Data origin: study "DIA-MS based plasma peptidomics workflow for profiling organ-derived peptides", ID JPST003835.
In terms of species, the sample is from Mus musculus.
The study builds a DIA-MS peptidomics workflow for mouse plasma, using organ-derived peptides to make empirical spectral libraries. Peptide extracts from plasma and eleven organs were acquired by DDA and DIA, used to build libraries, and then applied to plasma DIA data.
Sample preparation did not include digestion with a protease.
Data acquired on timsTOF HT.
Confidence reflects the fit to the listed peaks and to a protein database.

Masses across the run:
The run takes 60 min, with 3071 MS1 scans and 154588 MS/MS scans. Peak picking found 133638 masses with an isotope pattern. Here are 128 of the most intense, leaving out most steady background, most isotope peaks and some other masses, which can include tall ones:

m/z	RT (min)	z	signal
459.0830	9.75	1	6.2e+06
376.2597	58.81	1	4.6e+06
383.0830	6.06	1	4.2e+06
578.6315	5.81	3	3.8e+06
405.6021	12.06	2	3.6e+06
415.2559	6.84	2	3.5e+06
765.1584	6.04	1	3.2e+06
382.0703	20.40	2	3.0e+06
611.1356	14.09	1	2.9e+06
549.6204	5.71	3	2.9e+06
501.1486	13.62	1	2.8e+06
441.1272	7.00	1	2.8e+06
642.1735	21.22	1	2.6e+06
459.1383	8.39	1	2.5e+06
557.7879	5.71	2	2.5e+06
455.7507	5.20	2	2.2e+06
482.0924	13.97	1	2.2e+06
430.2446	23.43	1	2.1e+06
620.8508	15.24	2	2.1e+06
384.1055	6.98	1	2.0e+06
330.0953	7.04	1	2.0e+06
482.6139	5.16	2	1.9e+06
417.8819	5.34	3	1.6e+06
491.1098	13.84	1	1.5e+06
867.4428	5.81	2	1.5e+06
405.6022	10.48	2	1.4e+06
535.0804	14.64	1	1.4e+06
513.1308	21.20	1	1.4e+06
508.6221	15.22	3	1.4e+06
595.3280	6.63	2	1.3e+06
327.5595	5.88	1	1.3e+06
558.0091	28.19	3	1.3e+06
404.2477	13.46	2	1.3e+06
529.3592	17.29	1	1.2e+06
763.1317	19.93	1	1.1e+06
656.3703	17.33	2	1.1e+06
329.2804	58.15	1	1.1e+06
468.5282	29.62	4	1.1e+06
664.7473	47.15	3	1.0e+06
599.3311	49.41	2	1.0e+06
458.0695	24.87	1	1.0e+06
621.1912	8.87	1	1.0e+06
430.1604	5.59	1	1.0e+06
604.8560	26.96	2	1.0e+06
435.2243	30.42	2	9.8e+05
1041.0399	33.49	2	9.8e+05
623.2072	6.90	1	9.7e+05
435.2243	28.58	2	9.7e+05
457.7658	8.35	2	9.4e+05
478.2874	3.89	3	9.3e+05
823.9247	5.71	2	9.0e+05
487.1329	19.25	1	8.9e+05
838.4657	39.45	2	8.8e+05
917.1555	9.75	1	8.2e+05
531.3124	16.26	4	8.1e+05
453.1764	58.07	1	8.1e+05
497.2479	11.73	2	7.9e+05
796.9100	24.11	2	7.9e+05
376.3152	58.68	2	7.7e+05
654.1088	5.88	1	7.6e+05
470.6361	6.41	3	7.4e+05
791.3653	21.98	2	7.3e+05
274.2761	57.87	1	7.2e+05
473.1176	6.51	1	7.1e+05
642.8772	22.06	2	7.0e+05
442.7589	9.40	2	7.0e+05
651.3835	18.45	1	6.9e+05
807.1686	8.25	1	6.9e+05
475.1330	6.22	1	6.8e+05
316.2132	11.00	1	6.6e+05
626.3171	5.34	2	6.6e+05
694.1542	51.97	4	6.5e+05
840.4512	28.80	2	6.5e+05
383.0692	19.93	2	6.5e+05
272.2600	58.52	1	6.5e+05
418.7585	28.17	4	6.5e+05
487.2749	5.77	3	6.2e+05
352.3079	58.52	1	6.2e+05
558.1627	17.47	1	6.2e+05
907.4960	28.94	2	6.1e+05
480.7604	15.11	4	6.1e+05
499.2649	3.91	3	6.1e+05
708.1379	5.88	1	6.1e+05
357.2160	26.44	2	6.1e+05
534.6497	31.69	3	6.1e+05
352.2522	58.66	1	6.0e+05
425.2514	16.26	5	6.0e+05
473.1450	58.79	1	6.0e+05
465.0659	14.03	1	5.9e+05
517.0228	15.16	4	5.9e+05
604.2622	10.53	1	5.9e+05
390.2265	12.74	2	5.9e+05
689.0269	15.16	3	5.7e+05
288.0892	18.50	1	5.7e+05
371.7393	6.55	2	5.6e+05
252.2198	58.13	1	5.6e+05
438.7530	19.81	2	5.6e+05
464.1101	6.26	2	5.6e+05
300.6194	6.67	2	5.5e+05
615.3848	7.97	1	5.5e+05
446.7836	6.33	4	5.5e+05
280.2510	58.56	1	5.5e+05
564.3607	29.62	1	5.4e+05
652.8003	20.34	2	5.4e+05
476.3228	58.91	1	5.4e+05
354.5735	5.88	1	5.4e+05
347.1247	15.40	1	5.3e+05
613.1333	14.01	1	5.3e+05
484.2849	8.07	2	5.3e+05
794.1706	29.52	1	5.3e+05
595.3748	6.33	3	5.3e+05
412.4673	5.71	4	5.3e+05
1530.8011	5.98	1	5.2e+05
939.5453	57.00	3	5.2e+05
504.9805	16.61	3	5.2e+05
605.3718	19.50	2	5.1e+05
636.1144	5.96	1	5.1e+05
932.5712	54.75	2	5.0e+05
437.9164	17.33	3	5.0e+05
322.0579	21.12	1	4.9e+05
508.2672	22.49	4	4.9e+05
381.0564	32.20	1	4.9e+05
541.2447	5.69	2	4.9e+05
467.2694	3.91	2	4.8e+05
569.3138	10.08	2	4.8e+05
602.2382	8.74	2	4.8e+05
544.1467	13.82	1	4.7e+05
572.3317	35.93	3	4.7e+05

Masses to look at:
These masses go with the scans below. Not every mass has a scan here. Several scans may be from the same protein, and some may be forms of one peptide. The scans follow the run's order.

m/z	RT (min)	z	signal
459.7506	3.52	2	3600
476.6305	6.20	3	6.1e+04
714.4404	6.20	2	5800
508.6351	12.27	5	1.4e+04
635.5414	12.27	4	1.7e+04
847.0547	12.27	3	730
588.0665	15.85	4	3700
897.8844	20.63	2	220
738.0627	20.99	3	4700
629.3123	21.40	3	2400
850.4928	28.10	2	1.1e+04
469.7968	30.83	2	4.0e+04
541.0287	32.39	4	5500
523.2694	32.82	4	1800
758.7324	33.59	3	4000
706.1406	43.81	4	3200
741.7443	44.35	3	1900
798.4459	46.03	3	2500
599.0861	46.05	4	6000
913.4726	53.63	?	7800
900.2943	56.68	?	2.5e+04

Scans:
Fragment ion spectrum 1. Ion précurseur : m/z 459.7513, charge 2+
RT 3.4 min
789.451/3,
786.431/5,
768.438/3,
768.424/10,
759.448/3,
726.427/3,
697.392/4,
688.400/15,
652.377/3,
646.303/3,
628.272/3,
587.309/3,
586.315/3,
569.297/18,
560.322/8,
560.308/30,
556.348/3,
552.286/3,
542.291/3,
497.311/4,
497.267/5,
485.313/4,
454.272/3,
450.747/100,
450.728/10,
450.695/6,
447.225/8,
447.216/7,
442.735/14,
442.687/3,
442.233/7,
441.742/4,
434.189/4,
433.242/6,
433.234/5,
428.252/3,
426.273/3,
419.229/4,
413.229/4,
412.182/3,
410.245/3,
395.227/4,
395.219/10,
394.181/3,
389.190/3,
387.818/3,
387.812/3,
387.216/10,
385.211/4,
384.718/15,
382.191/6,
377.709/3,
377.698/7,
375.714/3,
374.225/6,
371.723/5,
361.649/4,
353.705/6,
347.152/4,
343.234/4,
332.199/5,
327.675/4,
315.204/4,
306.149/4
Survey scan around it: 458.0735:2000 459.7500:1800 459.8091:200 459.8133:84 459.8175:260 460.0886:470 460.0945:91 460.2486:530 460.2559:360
Annotated peaks:
m/z 332.199: y3 +KAN
m/z 447.216: y4 +D
m/z 560.308: y5 +L
m/z 688.400: y6 +K
m/z 789.451: y7 +T
m/z 395.227: y7²⁺
m/z 587.309: b5
m/z 786.431: b7 +KA
m/z 542.291: y5-H2O
m/z 454.272: b4-H2O
m/z 569.297: b5-H2O
m/z 697.392: b6-H2O
m/z 768.424: b7-H2O
m/z 384.718: b7-H2O²⁺
m/z 385.211: b7-NH3²⁺
m/z 450.747: parent-H2O²⁺
m/z 343.234: internal-TKL
m/z 428.252: internal-LDKA
m/z 485.313: internal-KLDK
Plausible peptides: {"ETKLDKAN": 0.99}
Source protein: Asialoglycoprotein receptor 1 (Asgr1, P34927)

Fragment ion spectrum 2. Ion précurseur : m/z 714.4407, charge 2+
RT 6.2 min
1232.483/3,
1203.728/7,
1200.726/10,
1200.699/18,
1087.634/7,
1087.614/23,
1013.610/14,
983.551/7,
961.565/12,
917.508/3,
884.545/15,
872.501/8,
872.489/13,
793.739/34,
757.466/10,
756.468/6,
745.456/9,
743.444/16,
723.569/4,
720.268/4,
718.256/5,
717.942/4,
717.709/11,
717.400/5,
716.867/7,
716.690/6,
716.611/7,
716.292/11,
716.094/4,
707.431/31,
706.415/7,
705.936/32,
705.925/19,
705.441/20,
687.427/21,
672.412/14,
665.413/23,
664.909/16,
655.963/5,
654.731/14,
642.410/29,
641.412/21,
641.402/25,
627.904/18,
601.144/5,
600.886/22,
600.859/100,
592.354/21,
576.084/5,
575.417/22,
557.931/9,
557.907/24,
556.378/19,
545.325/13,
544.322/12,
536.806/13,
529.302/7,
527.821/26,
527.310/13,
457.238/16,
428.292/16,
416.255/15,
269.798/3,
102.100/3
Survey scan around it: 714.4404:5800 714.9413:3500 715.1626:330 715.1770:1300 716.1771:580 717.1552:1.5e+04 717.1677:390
Annotated peaks:
m/z 416.255: y3 +RLQ
m/z 544.322: y4 +Q
m/z 672.412: y5 +K
m/z 743.444: y6 +A
m/z 872.489: y7 +E
m/z 1087.614: y9 +SK
m/z 1200.699: y10 +L
m/z 600.859: y10²⁺
m/z 664.909: y11²⁺ +K
m/z 428.292: b4
m/z 556.378: b5 +K
m/z 756.468: b7 +EA
m/z 884.545: b8 +K
m/z 641.402: b11²⁺ +QRL
m/z 983.551: y8-NH3
m/z 592.354: y10-NH3²⁺
m/z 705.441: parent-H2O²⁺
m/z 705.925: parent-NH3²⁺
m/z 457.238: internal-EAKQ
m/z 665.413: y11²⁺ isotope
m/z 705.936: parent-H2O²⁺ isotope
Plausible peptides: {"VKLSKEAKQRLQ": 0.99}
Source protein: Mitochondrial import receptor subunit TOM7 homolog (Tomm7, Q9D173)

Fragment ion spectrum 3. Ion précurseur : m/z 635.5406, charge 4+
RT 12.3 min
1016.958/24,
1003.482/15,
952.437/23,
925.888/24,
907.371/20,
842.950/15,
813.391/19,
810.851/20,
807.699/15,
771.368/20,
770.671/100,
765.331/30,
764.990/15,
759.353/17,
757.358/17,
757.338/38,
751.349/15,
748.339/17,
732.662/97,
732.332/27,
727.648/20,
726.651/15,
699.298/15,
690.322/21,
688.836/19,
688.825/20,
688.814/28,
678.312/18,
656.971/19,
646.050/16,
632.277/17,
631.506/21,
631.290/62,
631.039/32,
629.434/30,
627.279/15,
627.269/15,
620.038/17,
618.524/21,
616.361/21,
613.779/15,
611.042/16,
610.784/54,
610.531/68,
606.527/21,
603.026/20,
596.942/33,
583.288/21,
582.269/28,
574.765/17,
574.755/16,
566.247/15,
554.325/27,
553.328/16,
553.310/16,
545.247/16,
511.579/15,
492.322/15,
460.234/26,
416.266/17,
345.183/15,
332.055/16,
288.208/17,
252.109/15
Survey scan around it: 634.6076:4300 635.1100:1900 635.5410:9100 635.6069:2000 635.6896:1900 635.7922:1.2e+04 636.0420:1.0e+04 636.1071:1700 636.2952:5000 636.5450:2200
Annotated peaks:
m/z 288.208: y2 +LR
m/z 416.266: y3 +Q
m/z 553.328: y4 +H
m/z 460.234: y7²⁺ +NDH
m/z 574.765: y9²⁺ +ND
m/z 632.277: y10²⁺ +D
m/z 688.814: y11²⁺ +L
m/z 757.358: y12²⁺ +H
m/z 596.942: y14³⁺ +FQ
m/z 952.437: y15²⁺ +D
m/z 732.332: y17³⁺ +YQ
m/z 770.671: y18³⁺ +D
m/z 345.183: b3 +TKD
m/z 582.269: b9²⁺
m/z 810.851: b13²⁺
m/z 566.247: y9-NH3²⁺
m/z 748.339: y12-H2O²⁺
m/z 631.039: parent-H2O⁴⁺
m/z 631.290: parent-NH3⁴⁺
Plausible peptides: {"TKDYQDFQHLDNDNDHHQLR": 0.99}
Source protein: Asialoglycoprotein receptor 1 (Asgr1, P34927)

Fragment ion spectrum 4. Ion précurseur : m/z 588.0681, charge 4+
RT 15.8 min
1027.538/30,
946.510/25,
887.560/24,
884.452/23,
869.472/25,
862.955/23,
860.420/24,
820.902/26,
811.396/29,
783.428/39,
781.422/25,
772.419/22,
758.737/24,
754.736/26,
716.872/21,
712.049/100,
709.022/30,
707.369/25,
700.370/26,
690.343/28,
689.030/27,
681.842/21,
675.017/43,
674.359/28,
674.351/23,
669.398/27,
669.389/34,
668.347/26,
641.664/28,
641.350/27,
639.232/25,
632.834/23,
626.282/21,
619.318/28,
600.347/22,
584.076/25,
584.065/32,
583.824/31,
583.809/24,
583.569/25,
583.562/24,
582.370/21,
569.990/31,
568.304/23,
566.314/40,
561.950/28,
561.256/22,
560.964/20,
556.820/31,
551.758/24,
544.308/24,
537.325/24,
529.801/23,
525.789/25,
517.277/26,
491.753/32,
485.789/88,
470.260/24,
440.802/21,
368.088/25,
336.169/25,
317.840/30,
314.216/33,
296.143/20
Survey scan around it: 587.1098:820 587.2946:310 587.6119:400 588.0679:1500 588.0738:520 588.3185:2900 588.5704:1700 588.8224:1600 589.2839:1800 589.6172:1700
Annotated peaks:
m/z 582.370: y5
m/z 669.389: y6 +S
m/z 632.834: y11²⁺
m/z 690.343: y12²⁺ +D
m/z 946.510: y16²⁺
m/z 674.351: y17³⁺ +E
m/z 712.049: y18³⁺ +L
m/z 754.736: y19³⁺ +K
m/z 566.314: y19⁴⁺
m/z 485.789: b8²⁺
m/z 772.419: b13²⁺
m/z 560.964: b14³⁺ +H
m/z 884.452: b15²⁺ +S
m/z 641.350: b11-H2O²⁺
m/z 583.562: parent-H2O⁴⁺
m/z 583.809: parent-NH3⁴⁺
m/z 584.065: parent-NH3⁴⁺ isotope
Plausible peptides: {"SKLEKQQKDLTEDHSSLLLH": 0.90}
Source protein: Asialoglycoprotein receptor 1 (Asgr1, P34927)

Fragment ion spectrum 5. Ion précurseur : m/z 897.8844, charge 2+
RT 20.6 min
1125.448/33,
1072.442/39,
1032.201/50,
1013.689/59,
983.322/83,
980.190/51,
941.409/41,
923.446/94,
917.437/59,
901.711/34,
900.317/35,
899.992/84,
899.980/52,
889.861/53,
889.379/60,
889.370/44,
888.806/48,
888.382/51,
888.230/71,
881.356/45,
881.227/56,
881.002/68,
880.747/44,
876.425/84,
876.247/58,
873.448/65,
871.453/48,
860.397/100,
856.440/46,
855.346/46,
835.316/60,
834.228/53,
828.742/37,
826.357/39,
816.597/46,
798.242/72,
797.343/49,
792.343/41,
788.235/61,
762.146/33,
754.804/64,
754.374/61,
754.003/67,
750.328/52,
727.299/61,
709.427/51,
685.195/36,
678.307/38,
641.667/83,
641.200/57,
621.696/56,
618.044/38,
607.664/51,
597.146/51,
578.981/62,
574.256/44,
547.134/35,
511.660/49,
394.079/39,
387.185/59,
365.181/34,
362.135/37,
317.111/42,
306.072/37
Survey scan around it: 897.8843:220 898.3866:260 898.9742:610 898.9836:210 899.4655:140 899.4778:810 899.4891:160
Annotated peaks:
m/z 362.135: y3 +NDN
m/z 727.299: y6 +HLD
m/z 855.346: y7 +Q
m/z 826.357: y13²⁺
m/z 387.185: b3 +[Acetyl]-TKD
m/z 678.307: b5 +YQ
m/z 889.370: parent-NH3²⁺
Plausible peptides: {"[Acetyl]-TKDYQDFQHLDNDN": 0.90}
Source protein: Asialoglycoprotein receptor 1 (Asgr1, P34927)

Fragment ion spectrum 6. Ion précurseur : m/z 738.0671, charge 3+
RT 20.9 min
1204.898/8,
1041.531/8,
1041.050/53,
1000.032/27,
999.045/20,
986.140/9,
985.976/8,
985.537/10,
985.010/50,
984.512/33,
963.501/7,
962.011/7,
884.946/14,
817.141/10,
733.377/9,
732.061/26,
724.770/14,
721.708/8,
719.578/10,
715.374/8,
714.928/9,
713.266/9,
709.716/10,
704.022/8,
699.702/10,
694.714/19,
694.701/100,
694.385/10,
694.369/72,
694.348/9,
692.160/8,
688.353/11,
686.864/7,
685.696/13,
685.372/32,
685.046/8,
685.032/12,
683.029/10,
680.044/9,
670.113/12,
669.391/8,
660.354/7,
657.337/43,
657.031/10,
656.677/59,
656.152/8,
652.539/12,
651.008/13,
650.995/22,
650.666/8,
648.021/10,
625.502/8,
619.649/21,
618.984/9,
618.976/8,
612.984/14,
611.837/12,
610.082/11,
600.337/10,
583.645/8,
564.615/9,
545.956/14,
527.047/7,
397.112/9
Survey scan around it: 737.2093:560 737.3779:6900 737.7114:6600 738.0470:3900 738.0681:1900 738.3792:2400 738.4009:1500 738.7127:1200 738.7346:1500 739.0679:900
Annotated peaks:
m/z 669.391: y6
m/z 999.045: y17²⁺
m/z 984.512: b17²⁺
m/z 1041.050: b18²⁺ +L
m/z 732.061: parent-H2O³⁺
m/z 985.010: b17²⁺ isotope
Plausible peptides: {"SKLEKQQKDLTEDHSSLLL": 0.60}
Source protein: Asialoglycoprotein receptor 1 (Asgr1, P34927), if the peptide is right

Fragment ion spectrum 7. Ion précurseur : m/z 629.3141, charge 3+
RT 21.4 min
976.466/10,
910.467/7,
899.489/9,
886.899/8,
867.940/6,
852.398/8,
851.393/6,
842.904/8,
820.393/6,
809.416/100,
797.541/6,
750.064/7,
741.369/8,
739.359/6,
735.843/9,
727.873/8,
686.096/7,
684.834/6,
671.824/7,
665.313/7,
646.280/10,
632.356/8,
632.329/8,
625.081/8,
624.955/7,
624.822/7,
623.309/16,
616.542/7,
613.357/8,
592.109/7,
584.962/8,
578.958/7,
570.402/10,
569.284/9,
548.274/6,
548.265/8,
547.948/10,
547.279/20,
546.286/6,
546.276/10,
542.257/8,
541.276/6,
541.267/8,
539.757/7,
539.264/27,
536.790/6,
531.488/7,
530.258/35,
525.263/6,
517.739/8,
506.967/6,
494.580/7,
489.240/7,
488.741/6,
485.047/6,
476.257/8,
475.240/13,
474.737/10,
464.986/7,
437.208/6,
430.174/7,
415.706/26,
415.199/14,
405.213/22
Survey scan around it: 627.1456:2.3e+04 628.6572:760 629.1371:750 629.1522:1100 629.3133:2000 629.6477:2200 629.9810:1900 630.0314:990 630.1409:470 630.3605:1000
Annotated peaks:
m/z 542.257: y5
m/z 809.416: y8 +PAV
m/z 405.213: y8²⁺
m/z 910.467: y9 +T
m/z 739.359: y14²⁺
m/z 851.393: y16²⁺ +SH
m/z 546.276: b5
m/z 415.199: b8²⁺ +PAD
m/z 976.466: b9 +F
m/z 488.741: b9²⁺
m/z 539.264: b10²⁺ +T
m/z 623.309: b12²⁺ +PA
m/z 741.369: b14²⁺ +VH
m/z 820.393: b16²⁺ +AS
m/z 530.258: b10-H2O²⁺
m/z 867.940: b17-H2O²⁺
m/z 489.240: b9²⁺ isotope
Plausible peptides: {"LASHHPADFTPAVHASLD": 0.99}
Source protein: Hemoglobin subunit alpha (Hba, P01942) (or a close relative)

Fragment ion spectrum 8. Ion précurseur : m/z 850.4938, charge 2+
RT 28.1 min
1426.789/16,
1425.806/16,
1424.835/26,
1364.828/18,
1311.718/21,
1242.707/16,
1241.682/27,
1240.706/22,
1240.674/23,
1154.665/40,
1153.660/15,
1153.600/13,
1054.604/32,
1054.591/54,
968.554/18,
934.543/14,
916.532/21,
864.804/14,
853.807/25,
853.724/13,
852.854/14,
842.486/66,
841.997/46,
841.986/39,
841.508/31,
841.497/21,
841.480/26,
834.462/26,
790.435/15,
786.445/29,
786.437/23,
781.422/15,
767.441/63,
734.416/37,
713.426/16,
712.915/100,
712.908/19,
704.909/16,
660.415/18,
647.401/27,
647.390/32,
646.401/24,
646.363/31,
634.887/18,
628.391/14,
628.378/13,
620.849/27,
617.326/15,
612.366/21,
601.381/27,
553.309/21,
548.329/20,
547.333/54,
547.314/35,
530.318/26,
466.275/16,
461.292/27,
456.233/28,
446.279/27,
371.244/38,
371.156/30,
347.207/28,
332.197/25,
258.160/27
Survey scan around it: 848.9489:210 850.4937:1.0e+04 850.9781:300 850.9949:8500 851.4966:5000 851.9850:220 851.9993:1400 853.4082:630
Annotated peaks:
m/z 466.275: y3 +KYR
m/z 553.309: y4 +S
m/z 767.441: y6 +LT
m/z 1054.591: y9 +STV
m/z 1153.660: y10 +V
m/z 1240.674: y11 +S
m/z 620.849: y11²⁺
m/z 1311.718: y12 +A
m/z 1424.835: y13 +L
m/z 712.908: y13²⁺
m/z 786.445: y14²⁺ +F
m/z 547.333: b5
m/z 646.401: b6 +V
m/z 834.462: b8 +ST
m/z 258.160: b2-H2O
m/z 371.244: b3-H2O
m/z 628.378: b6-H2O
m/z 841.480: parent-H2O²⁺
m/z 841.986: parent-NH3²⁺
m/z 332.197: internal-FLA
m/z 842.486: parent-NH3²⁺ isotope
m/z 1241.682: y11 isotope
Plausible peptides: {"KFLASVSTVLTSKYR": 0.50, "KFIASVSTVLTSKYR": 0.50}
Source protein: Hemoglobin subunit alpha (Hba, P01942) (or a close relative)

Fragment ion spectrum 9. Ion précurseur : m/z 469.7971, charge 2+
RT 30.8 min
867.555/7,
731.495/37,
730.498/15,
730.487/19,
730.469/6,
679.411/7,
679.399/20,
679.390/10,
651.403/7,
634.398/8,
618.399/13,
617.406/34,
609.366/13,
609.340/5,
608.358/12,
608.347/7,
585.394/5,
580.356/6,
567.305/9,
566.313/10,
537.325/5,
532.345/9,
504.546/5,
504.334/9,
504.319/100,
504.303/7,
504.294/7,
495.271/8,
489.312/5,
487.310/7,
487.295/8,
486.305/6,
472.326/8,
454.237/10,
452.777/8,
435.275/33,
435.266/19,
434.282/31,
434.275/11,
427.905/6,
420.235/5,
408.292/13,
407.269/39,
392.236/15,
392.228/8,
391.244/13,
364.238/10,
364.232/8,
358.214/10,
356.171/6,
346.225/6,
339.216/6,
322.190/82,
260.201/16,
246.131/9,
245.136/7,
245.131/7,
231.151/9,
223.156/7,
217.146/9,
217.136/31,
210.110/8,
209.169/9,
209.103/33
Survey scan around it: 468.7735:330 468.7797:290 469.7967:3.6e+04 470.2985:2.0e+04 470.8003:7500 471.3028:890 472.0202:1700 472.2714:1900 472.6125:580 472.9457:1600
Annotated peaks:
m/z 260.201: y2 +LK
m/z 407.269: y3 +F
m/z 504.319: y4 +P
m/z 617.406: y5 +I
m/z 730.487: y6 +I
m/z 867.555: y7 +H
m/z 434.275: y7²⁺
m/z 209.103: b2 +AH
m/z 322.190: b3 +I
m/z 435.275: b4 +I
m/z 679.390: b6 +PF
m/z 487.295: y4-NH3
m/z 651.403: a6
m/z 217.136: internal-PF-CO
m/z 245.131: internal-PF
m/z 358.214: internal-IPF
m/z 364.238: internal-HII
Plausible peptides: {"AHIIPFLK": 0.99}
Source protein: Palmitoyl-protein thioesterase 1 (Ppt1, O88531)

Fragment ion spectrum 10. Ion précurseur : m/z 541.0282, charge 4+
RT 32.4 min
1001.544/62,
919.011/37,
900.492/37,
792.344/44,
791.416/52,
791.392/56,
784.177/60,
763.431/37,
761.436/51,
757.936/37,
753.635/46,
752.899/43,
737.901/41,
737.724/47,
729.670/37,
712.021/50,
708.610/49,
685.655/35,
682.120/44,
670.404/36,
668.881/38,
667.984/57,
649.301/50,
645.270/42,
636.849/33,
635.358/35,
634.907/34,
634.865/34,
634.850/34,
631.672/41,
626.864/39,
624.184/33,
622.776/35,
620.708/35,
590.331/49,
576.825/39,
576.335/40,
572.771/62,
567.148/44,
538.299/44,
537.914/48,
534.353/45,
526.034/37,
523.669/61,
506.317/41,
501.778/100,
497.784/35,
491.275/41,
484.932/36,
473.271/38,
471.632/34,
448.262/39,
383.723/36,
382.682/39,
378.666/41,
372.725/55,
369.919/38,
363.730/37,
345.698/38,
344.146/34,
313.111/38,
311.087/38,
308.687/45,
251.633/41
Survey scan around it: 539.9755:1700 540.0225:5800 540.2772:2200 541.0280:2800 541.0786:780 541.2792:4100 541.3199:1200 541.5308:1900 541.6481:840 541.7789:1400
Annotated peaks:
m/z 1001.544: y9
m/z 634.850: y12²⁺ +PAV
m/z 645.270: b6
m/z 792.344: b7 +F
m/z 649.301: b12²⁺
m/z 344.146: b3-H2O
Plausible peptides: {"SHHPADFTPAVHASLDKFLA": 0.45, "SHHPADFTPAVHASLDKFIA": 0.45}
Source protein: Hemoglobin subunit alpha (Hba, P01942) (or a close relative)

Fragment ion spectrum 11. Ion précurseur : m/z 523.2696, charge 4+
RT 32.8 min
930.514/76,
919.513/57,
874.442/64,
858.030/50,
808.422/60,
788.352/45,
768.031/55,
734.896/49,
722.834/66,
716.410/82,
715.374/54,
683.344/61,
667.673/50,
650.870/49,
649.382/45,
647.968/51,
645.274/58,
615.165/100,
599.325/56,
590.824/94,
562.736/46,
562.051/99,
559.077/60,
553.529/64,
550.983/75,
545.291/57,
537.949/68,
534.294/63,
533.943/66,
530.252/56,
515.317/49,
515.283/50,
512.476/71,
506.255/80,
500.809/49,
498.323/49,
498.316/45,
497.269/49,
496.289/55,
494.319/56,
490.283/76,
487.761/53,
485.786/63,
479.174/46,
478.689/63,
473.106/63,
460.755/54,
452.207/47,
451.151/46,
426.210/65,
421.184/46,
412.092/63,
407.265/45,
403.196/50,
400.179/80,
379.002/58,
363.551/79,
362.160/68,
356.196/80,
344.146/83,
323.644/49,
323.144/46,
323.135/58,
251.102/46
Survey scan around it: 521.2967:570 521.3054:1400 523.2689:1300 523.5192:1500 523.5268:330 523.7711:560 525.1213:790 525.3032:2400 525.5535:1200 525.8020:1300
Annotated peaks:
m/z 407.265: y3 +KFL
m/z 930.514: y8
m/z 515.283: y9²⁺ +V
m/z 599.325: y11²⁺ +PA
m/z 362.160: b3 +SHH
m/z 530.252: b5 +PA
m/z 645.274: b6 +D
m/z 323.144: b6²⁺
m/z 590.824: y11-NH3²⁺
m/z 344.146: b3-H2O
Plausible peptides: {"SHHPADFTPAVHASLDKFL": 0.45, "SHHPADFTPAVHASLDKFI": 0.45}
Source protein: Hemoglobin subunit alpha (Hba, P01942) (or a close relative)

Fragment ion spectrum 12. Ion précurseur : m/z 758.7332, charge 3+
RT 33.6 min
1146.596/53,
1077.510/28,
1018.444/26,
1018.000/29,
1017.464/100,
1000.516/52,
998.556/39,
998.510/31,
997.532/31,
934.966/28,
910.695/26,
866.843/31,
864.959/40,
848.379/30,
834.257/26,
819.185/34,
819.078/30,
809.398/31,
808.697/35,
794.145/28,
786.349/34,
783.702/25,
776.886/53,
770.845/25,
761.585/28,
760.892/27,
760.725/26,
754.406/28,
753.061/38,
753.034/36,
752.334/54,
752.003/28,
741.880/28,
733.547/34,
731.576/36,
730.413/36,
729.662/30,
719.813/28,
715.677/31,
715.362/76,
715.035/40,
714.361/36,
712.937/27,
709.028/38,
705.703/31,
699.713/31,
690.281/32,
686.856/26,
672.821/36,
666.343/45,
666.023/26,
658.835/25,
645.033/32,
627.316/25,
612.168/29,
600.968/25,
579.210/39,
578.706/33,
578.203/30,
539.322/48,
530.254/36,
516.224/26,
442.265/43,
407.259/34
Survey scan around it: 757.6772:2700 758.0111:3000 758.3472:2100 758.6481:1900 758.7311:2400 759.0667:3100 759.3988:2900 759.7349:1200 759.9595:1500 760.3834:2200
Annotated peaks:
m/z 407.259: y3 +KFL
m/z 864.959: y16²⁺
m/z 714.361: b7
m/z 1077.510: b10 +DFT
m/z 776.886: b15²⁺
m/z 998.510: b19²⁺
m/z 530.254: b10-H2O²⁺
m/z 753.061: parent-NH3³⁺
Plausible peptides: {"LASHHPADFTPAVHASLDKFL": 0.45, "LASHHPADFTPAVHASLDKFI": 0.45}
Source protein: Hemoglobin subunit alpha (Hba, P01942) (or a close relative)

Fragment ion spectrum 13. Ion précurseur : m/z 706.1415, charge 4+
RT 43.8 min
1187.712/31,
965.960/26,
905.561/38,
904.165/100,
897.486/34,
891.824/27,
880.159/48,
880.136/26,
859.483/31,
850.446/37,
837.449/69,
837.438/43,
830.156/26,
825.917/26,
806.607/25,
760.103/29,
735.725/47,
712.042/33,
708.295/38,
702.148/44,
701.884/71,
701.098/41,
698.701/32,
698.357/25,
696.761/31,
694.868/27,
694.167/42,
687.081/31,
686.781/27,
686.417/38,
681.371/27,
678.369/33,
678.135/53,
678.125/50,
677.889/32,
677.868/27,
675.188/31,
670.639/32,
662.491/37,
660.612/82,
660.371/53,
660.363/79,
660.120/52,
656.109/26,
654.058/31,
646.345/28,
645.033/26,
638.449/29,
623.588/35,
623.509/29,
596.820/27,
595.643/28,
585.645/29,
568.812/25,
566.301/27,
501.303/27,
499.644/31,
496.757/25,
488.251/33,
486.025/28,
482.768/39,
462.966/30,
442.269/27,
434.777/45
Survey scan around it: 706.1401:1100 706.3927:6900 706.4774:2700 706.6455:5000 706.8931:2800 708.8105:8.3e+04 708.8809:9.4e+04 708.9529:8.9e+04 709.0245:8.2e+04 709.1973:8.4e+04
Annotated peaks:
m/z 677.868: y23⁴⁺
m/z 442.269: b4
m/z 496.757: b9²⁺
m/z 596.820: b11²⁺ +IS
m/z 735.725: b19³⁺
m/z 677.889: y11-H2O²⁺
m/z 678.369: y11-NH3²⁺
m/z 488.251: b9-NH3²⁺
m/z 701.884: parent-NH3⁴⁺
Plausible peptides: {"LAKEGDHLQISKEWFTAHIIPFLK": 0.60}
Source protein: Palmitoyl-protein thioesterase 1 (Ppt1, O88531), if the peptide is right

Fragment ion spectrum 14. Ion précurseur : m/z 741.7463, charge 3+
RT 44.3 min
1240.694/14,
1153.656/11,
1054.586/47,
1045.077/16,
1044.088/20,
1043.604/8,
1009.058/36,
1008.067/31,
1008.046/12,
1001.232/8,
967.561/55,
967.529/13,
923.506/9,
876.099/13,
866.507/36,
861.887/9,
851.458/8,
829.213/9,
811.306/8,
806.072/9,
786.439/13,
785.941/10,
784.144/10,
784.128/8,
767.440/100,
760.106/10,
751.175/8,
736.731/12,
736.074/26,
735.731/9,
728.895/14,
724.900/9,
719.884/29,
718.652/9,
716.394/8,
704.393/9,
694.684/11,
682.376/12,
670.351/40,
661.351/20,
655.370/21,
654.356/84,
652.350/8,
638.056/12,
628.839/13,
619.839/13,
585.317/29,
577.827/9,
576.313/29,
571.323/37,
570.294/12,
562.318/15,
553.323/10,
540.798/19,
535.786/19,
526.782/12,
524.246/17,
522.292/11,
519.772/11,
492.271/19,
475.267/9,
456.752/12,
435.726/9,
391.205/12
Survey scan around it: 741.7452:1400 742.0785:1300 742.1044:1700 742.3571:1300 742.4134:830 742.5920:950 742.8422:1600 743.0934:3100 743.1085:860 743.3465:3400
Annotated peaks:
m/z 654.356: y5
m/z 767.440: y6 +L
m/z 866.507: y7 +V
m/z 967.561: y8 +T
m/z 1054.586: y9 +S
m/z 1153.656: y10 +V
m/z 1240.694: y11 +S
m/z 786.439: y14²⁺ +FLA
m/z 1008.067: y18²⁺
m/z 524.246: b5
m/z 652.350: b6 +K
m/z 456.752: b8²⁺ +FL
m/z 492.271: b9²⁺ +A
m/z 535.786: b10²⁺ +S
m/z 585.317: b11²⁺ +V
m/z 628.839: b12²⁺ +S
m/z 728.895: b14²⁺ +TV
m/z 704.393: y13-NH3²⁺
m/z 391.205: b4-H2O
m/z 526.782: b10-H2O²⁺
m/z 576.313: b11-H2O²⁺
m/z 619.839: b12-H2O²⁺
m/z 670.351: b13-H2O²⁺
m/z 719.884: b14-H2O²⁺
m/z 735.731: parent-H2O³⁺
m/z 736.074: parent-NH3³⁺
Plausible peptides: {"HASLDKFLASVSTVLTSKYR": 0.50, "HASLDKFIASVSTVLTSKYR": 0.50}
Source protein: Hemoglobin subunit alpha (Hba, P01942) (or a close relative)

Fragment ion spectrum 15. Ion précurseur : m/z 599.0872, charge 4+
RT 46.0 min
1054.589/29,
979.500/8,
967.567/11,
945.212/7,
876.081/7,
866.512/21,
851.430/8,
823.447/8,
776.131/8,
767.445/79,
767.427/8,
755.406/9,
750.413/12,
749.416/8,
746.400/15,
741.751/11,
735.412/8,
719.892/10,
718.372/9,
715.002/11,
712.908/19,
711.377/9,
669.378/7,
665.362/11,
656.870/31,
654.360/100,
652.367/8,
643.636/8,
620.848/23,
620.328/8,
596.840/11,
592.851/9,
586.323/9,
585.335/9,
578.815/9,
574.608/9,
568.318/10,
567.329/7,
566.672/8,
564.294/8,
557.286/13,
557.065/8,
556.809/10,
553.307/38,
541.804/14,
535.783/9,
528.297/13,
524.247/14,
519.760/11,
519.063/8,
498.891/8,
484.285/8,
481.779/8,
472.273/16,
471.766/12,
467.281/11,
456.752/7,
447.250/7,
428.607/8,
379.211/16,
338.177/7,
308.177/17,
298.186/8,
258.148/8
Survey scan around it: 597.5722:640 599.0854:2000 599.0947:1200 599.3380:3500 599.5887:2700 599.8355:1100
Annotated peaks:
m/z 338.177: y2 +YR
m/z 553.307: y4 +SK
m/z 654.360: y5 +T
m/z 767.445: y6 +L
m/z 866.512: y7 +V
m/z 967.567: y8 +T
m/z 484.285: y8²⁺
m/z 1054.589: y9 +S
m/z 712.908: y13²⁺
m/z 567.329: y15³⁺ +KF
m/z 741.751: y20³⁺
m/z 308.177: b3 +AVH
m/z 379.211: b4 +A
m/z 541.804: b10²⁺
m/z 620.848: b12²⁺ +AS
m/z 447.250: b13³⁺ +V
m/z 749.416: y6-H2O
m/z 750.413: y6-NH3
m/z 568.318: b11-H2O²⁺
m/z 755.406: b15-H2O²⁺
m/z 258.148: internal-ASV
Plausible peptides: {"AVHASLDKFLASVSTVLTSKYR": 0.50, "AVHASLDKFIASVSTVLTSKYR": 0.50}
Source protein: Hemoglobin subunit alpha (Hba, P01942) (or a close relative)

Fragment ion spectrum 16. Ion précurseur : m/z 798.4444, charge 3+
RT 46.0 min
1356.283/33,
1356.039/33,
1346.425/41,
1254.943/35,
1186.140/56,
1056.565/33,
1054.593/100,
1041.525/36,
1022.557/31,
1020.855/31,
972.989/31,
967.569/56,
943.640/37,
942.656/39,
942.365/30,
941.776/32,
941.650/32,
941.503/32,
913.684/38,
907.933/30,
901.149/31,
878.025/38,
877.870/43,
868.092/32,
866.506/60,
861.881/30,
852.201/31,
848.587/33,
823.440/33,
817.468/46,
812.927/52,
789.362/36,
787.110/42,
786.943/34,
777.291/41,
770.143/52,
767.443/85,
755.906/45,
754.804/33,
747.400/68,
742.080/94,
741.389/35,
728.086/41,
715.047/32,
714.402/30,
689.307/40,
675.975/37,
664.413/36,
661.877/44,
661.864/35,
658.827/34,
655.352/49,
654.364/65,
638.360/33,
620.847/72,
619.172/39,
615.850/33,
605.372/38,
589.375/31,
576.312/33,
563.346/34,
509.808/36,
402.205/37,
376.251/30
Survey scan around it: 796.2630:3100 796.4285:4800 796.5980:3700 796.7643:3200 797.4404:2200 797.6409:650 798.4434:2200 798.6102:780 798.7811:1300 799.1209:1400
Annotated peaks:
m/z 654.364: y5
m/z 767.443: y6 +L
m/z 866.506: y7 +V
m/z 967.569: y8 +T
m/z 1054.593: y9 +S
m/z 620.847: b12²⁺
m/z 661.864: b13-NH3²⁺
m/z 755.906: b15-NH3²⁺
Plausible peptides: {"AVHASLDKFLASVSTVLTSKYR": 0.45, "AVHASLDKFIASVSTVLTSKYR": 0.45}
Source protein: Hemoglobin subunit alpha (Hba, P01942) (or a close relative)

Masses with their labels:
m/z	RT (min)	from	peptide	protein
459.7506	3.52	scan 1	ETKLDKAN	Asgr1
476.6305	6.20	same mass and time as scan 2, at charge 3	VKLSKEAKQRLQ	Tomm7
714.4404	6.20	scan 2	VKLSKEAKQRLQ	Tomm7
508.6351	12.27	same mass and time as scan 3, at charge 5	TKDYQDFQHLDNDNDHHQLR	Asgr1
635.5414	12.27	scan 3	TKDYQDFQHLDNDNDHHQLR	Asgr1
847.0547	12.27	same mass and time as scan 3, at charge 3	TKDYQDFQHLDNDNDHHQLR	Asgr1
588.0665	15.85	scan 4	SKLEKQQKDLTEDHSSLLLH	Asgr1
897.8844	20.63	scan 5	[Acetyl]-TKDYQDFQHLDNDN	Asgr1
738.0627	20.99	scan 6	SKLEKQQKDLTEDHSSLLL (uncertain)	Asgr1, if the peptide is right
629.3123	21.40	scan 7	LASHHPADFTPAVHASLD	Hba (or a close relative)
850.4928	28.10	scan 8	KFLASVSTVLTSKYR (I or L uncertain)	Hba (or a close relative)
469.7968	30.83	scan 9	AHIIPFLK	Ppt1
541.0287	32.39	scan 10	SHHPADFTPAVHASLDKFLA (I or L uncertain)	Hba (or a close relative)
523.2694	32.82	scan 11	SHHPADFTPAVHASLDKFL (I or L uncertain)	Hba (or a close relative)
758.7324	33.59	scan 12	LASHHPADFTPAVHASLDKFL (I or L uncertain)	Hba (or a close relative)
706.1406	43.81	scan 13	LAKEGDHLQISKEWFTAHIIPFLK (uncertain)	Ppt1, if the peptide is right
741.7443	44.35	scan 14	HASLDKFLASVSTVLTSKYR (I or L uncertain)	Hba (or a close relative)
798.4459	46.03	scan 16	AVHASLDKFLASVSTVLTSKYR (I or L uncertain)	Hba (or a close relative)
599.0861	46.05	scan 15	AVHASLDKFLASVSTVLTSKYR (I or L uncertain)	Hba (or a close relative)
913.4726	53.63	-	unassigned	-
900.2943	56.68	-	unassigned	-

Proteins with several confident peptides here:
- Scans 1, 3, 4 and 5: 4 peptides of Asialoglycoprotein receptor 1 (Asgr1, P34927). These scans cover residues 2-21, 106-125 and 277-284 of its 284 residues. Scan 6 may belong here too.
- Scans 7, 8, 10, 11, 12, 14, 15 and 16: 7 peptides of Hemoglobin subunit alpha (Hba, P01942). These scans cover residues 110-142 of its 142 residues.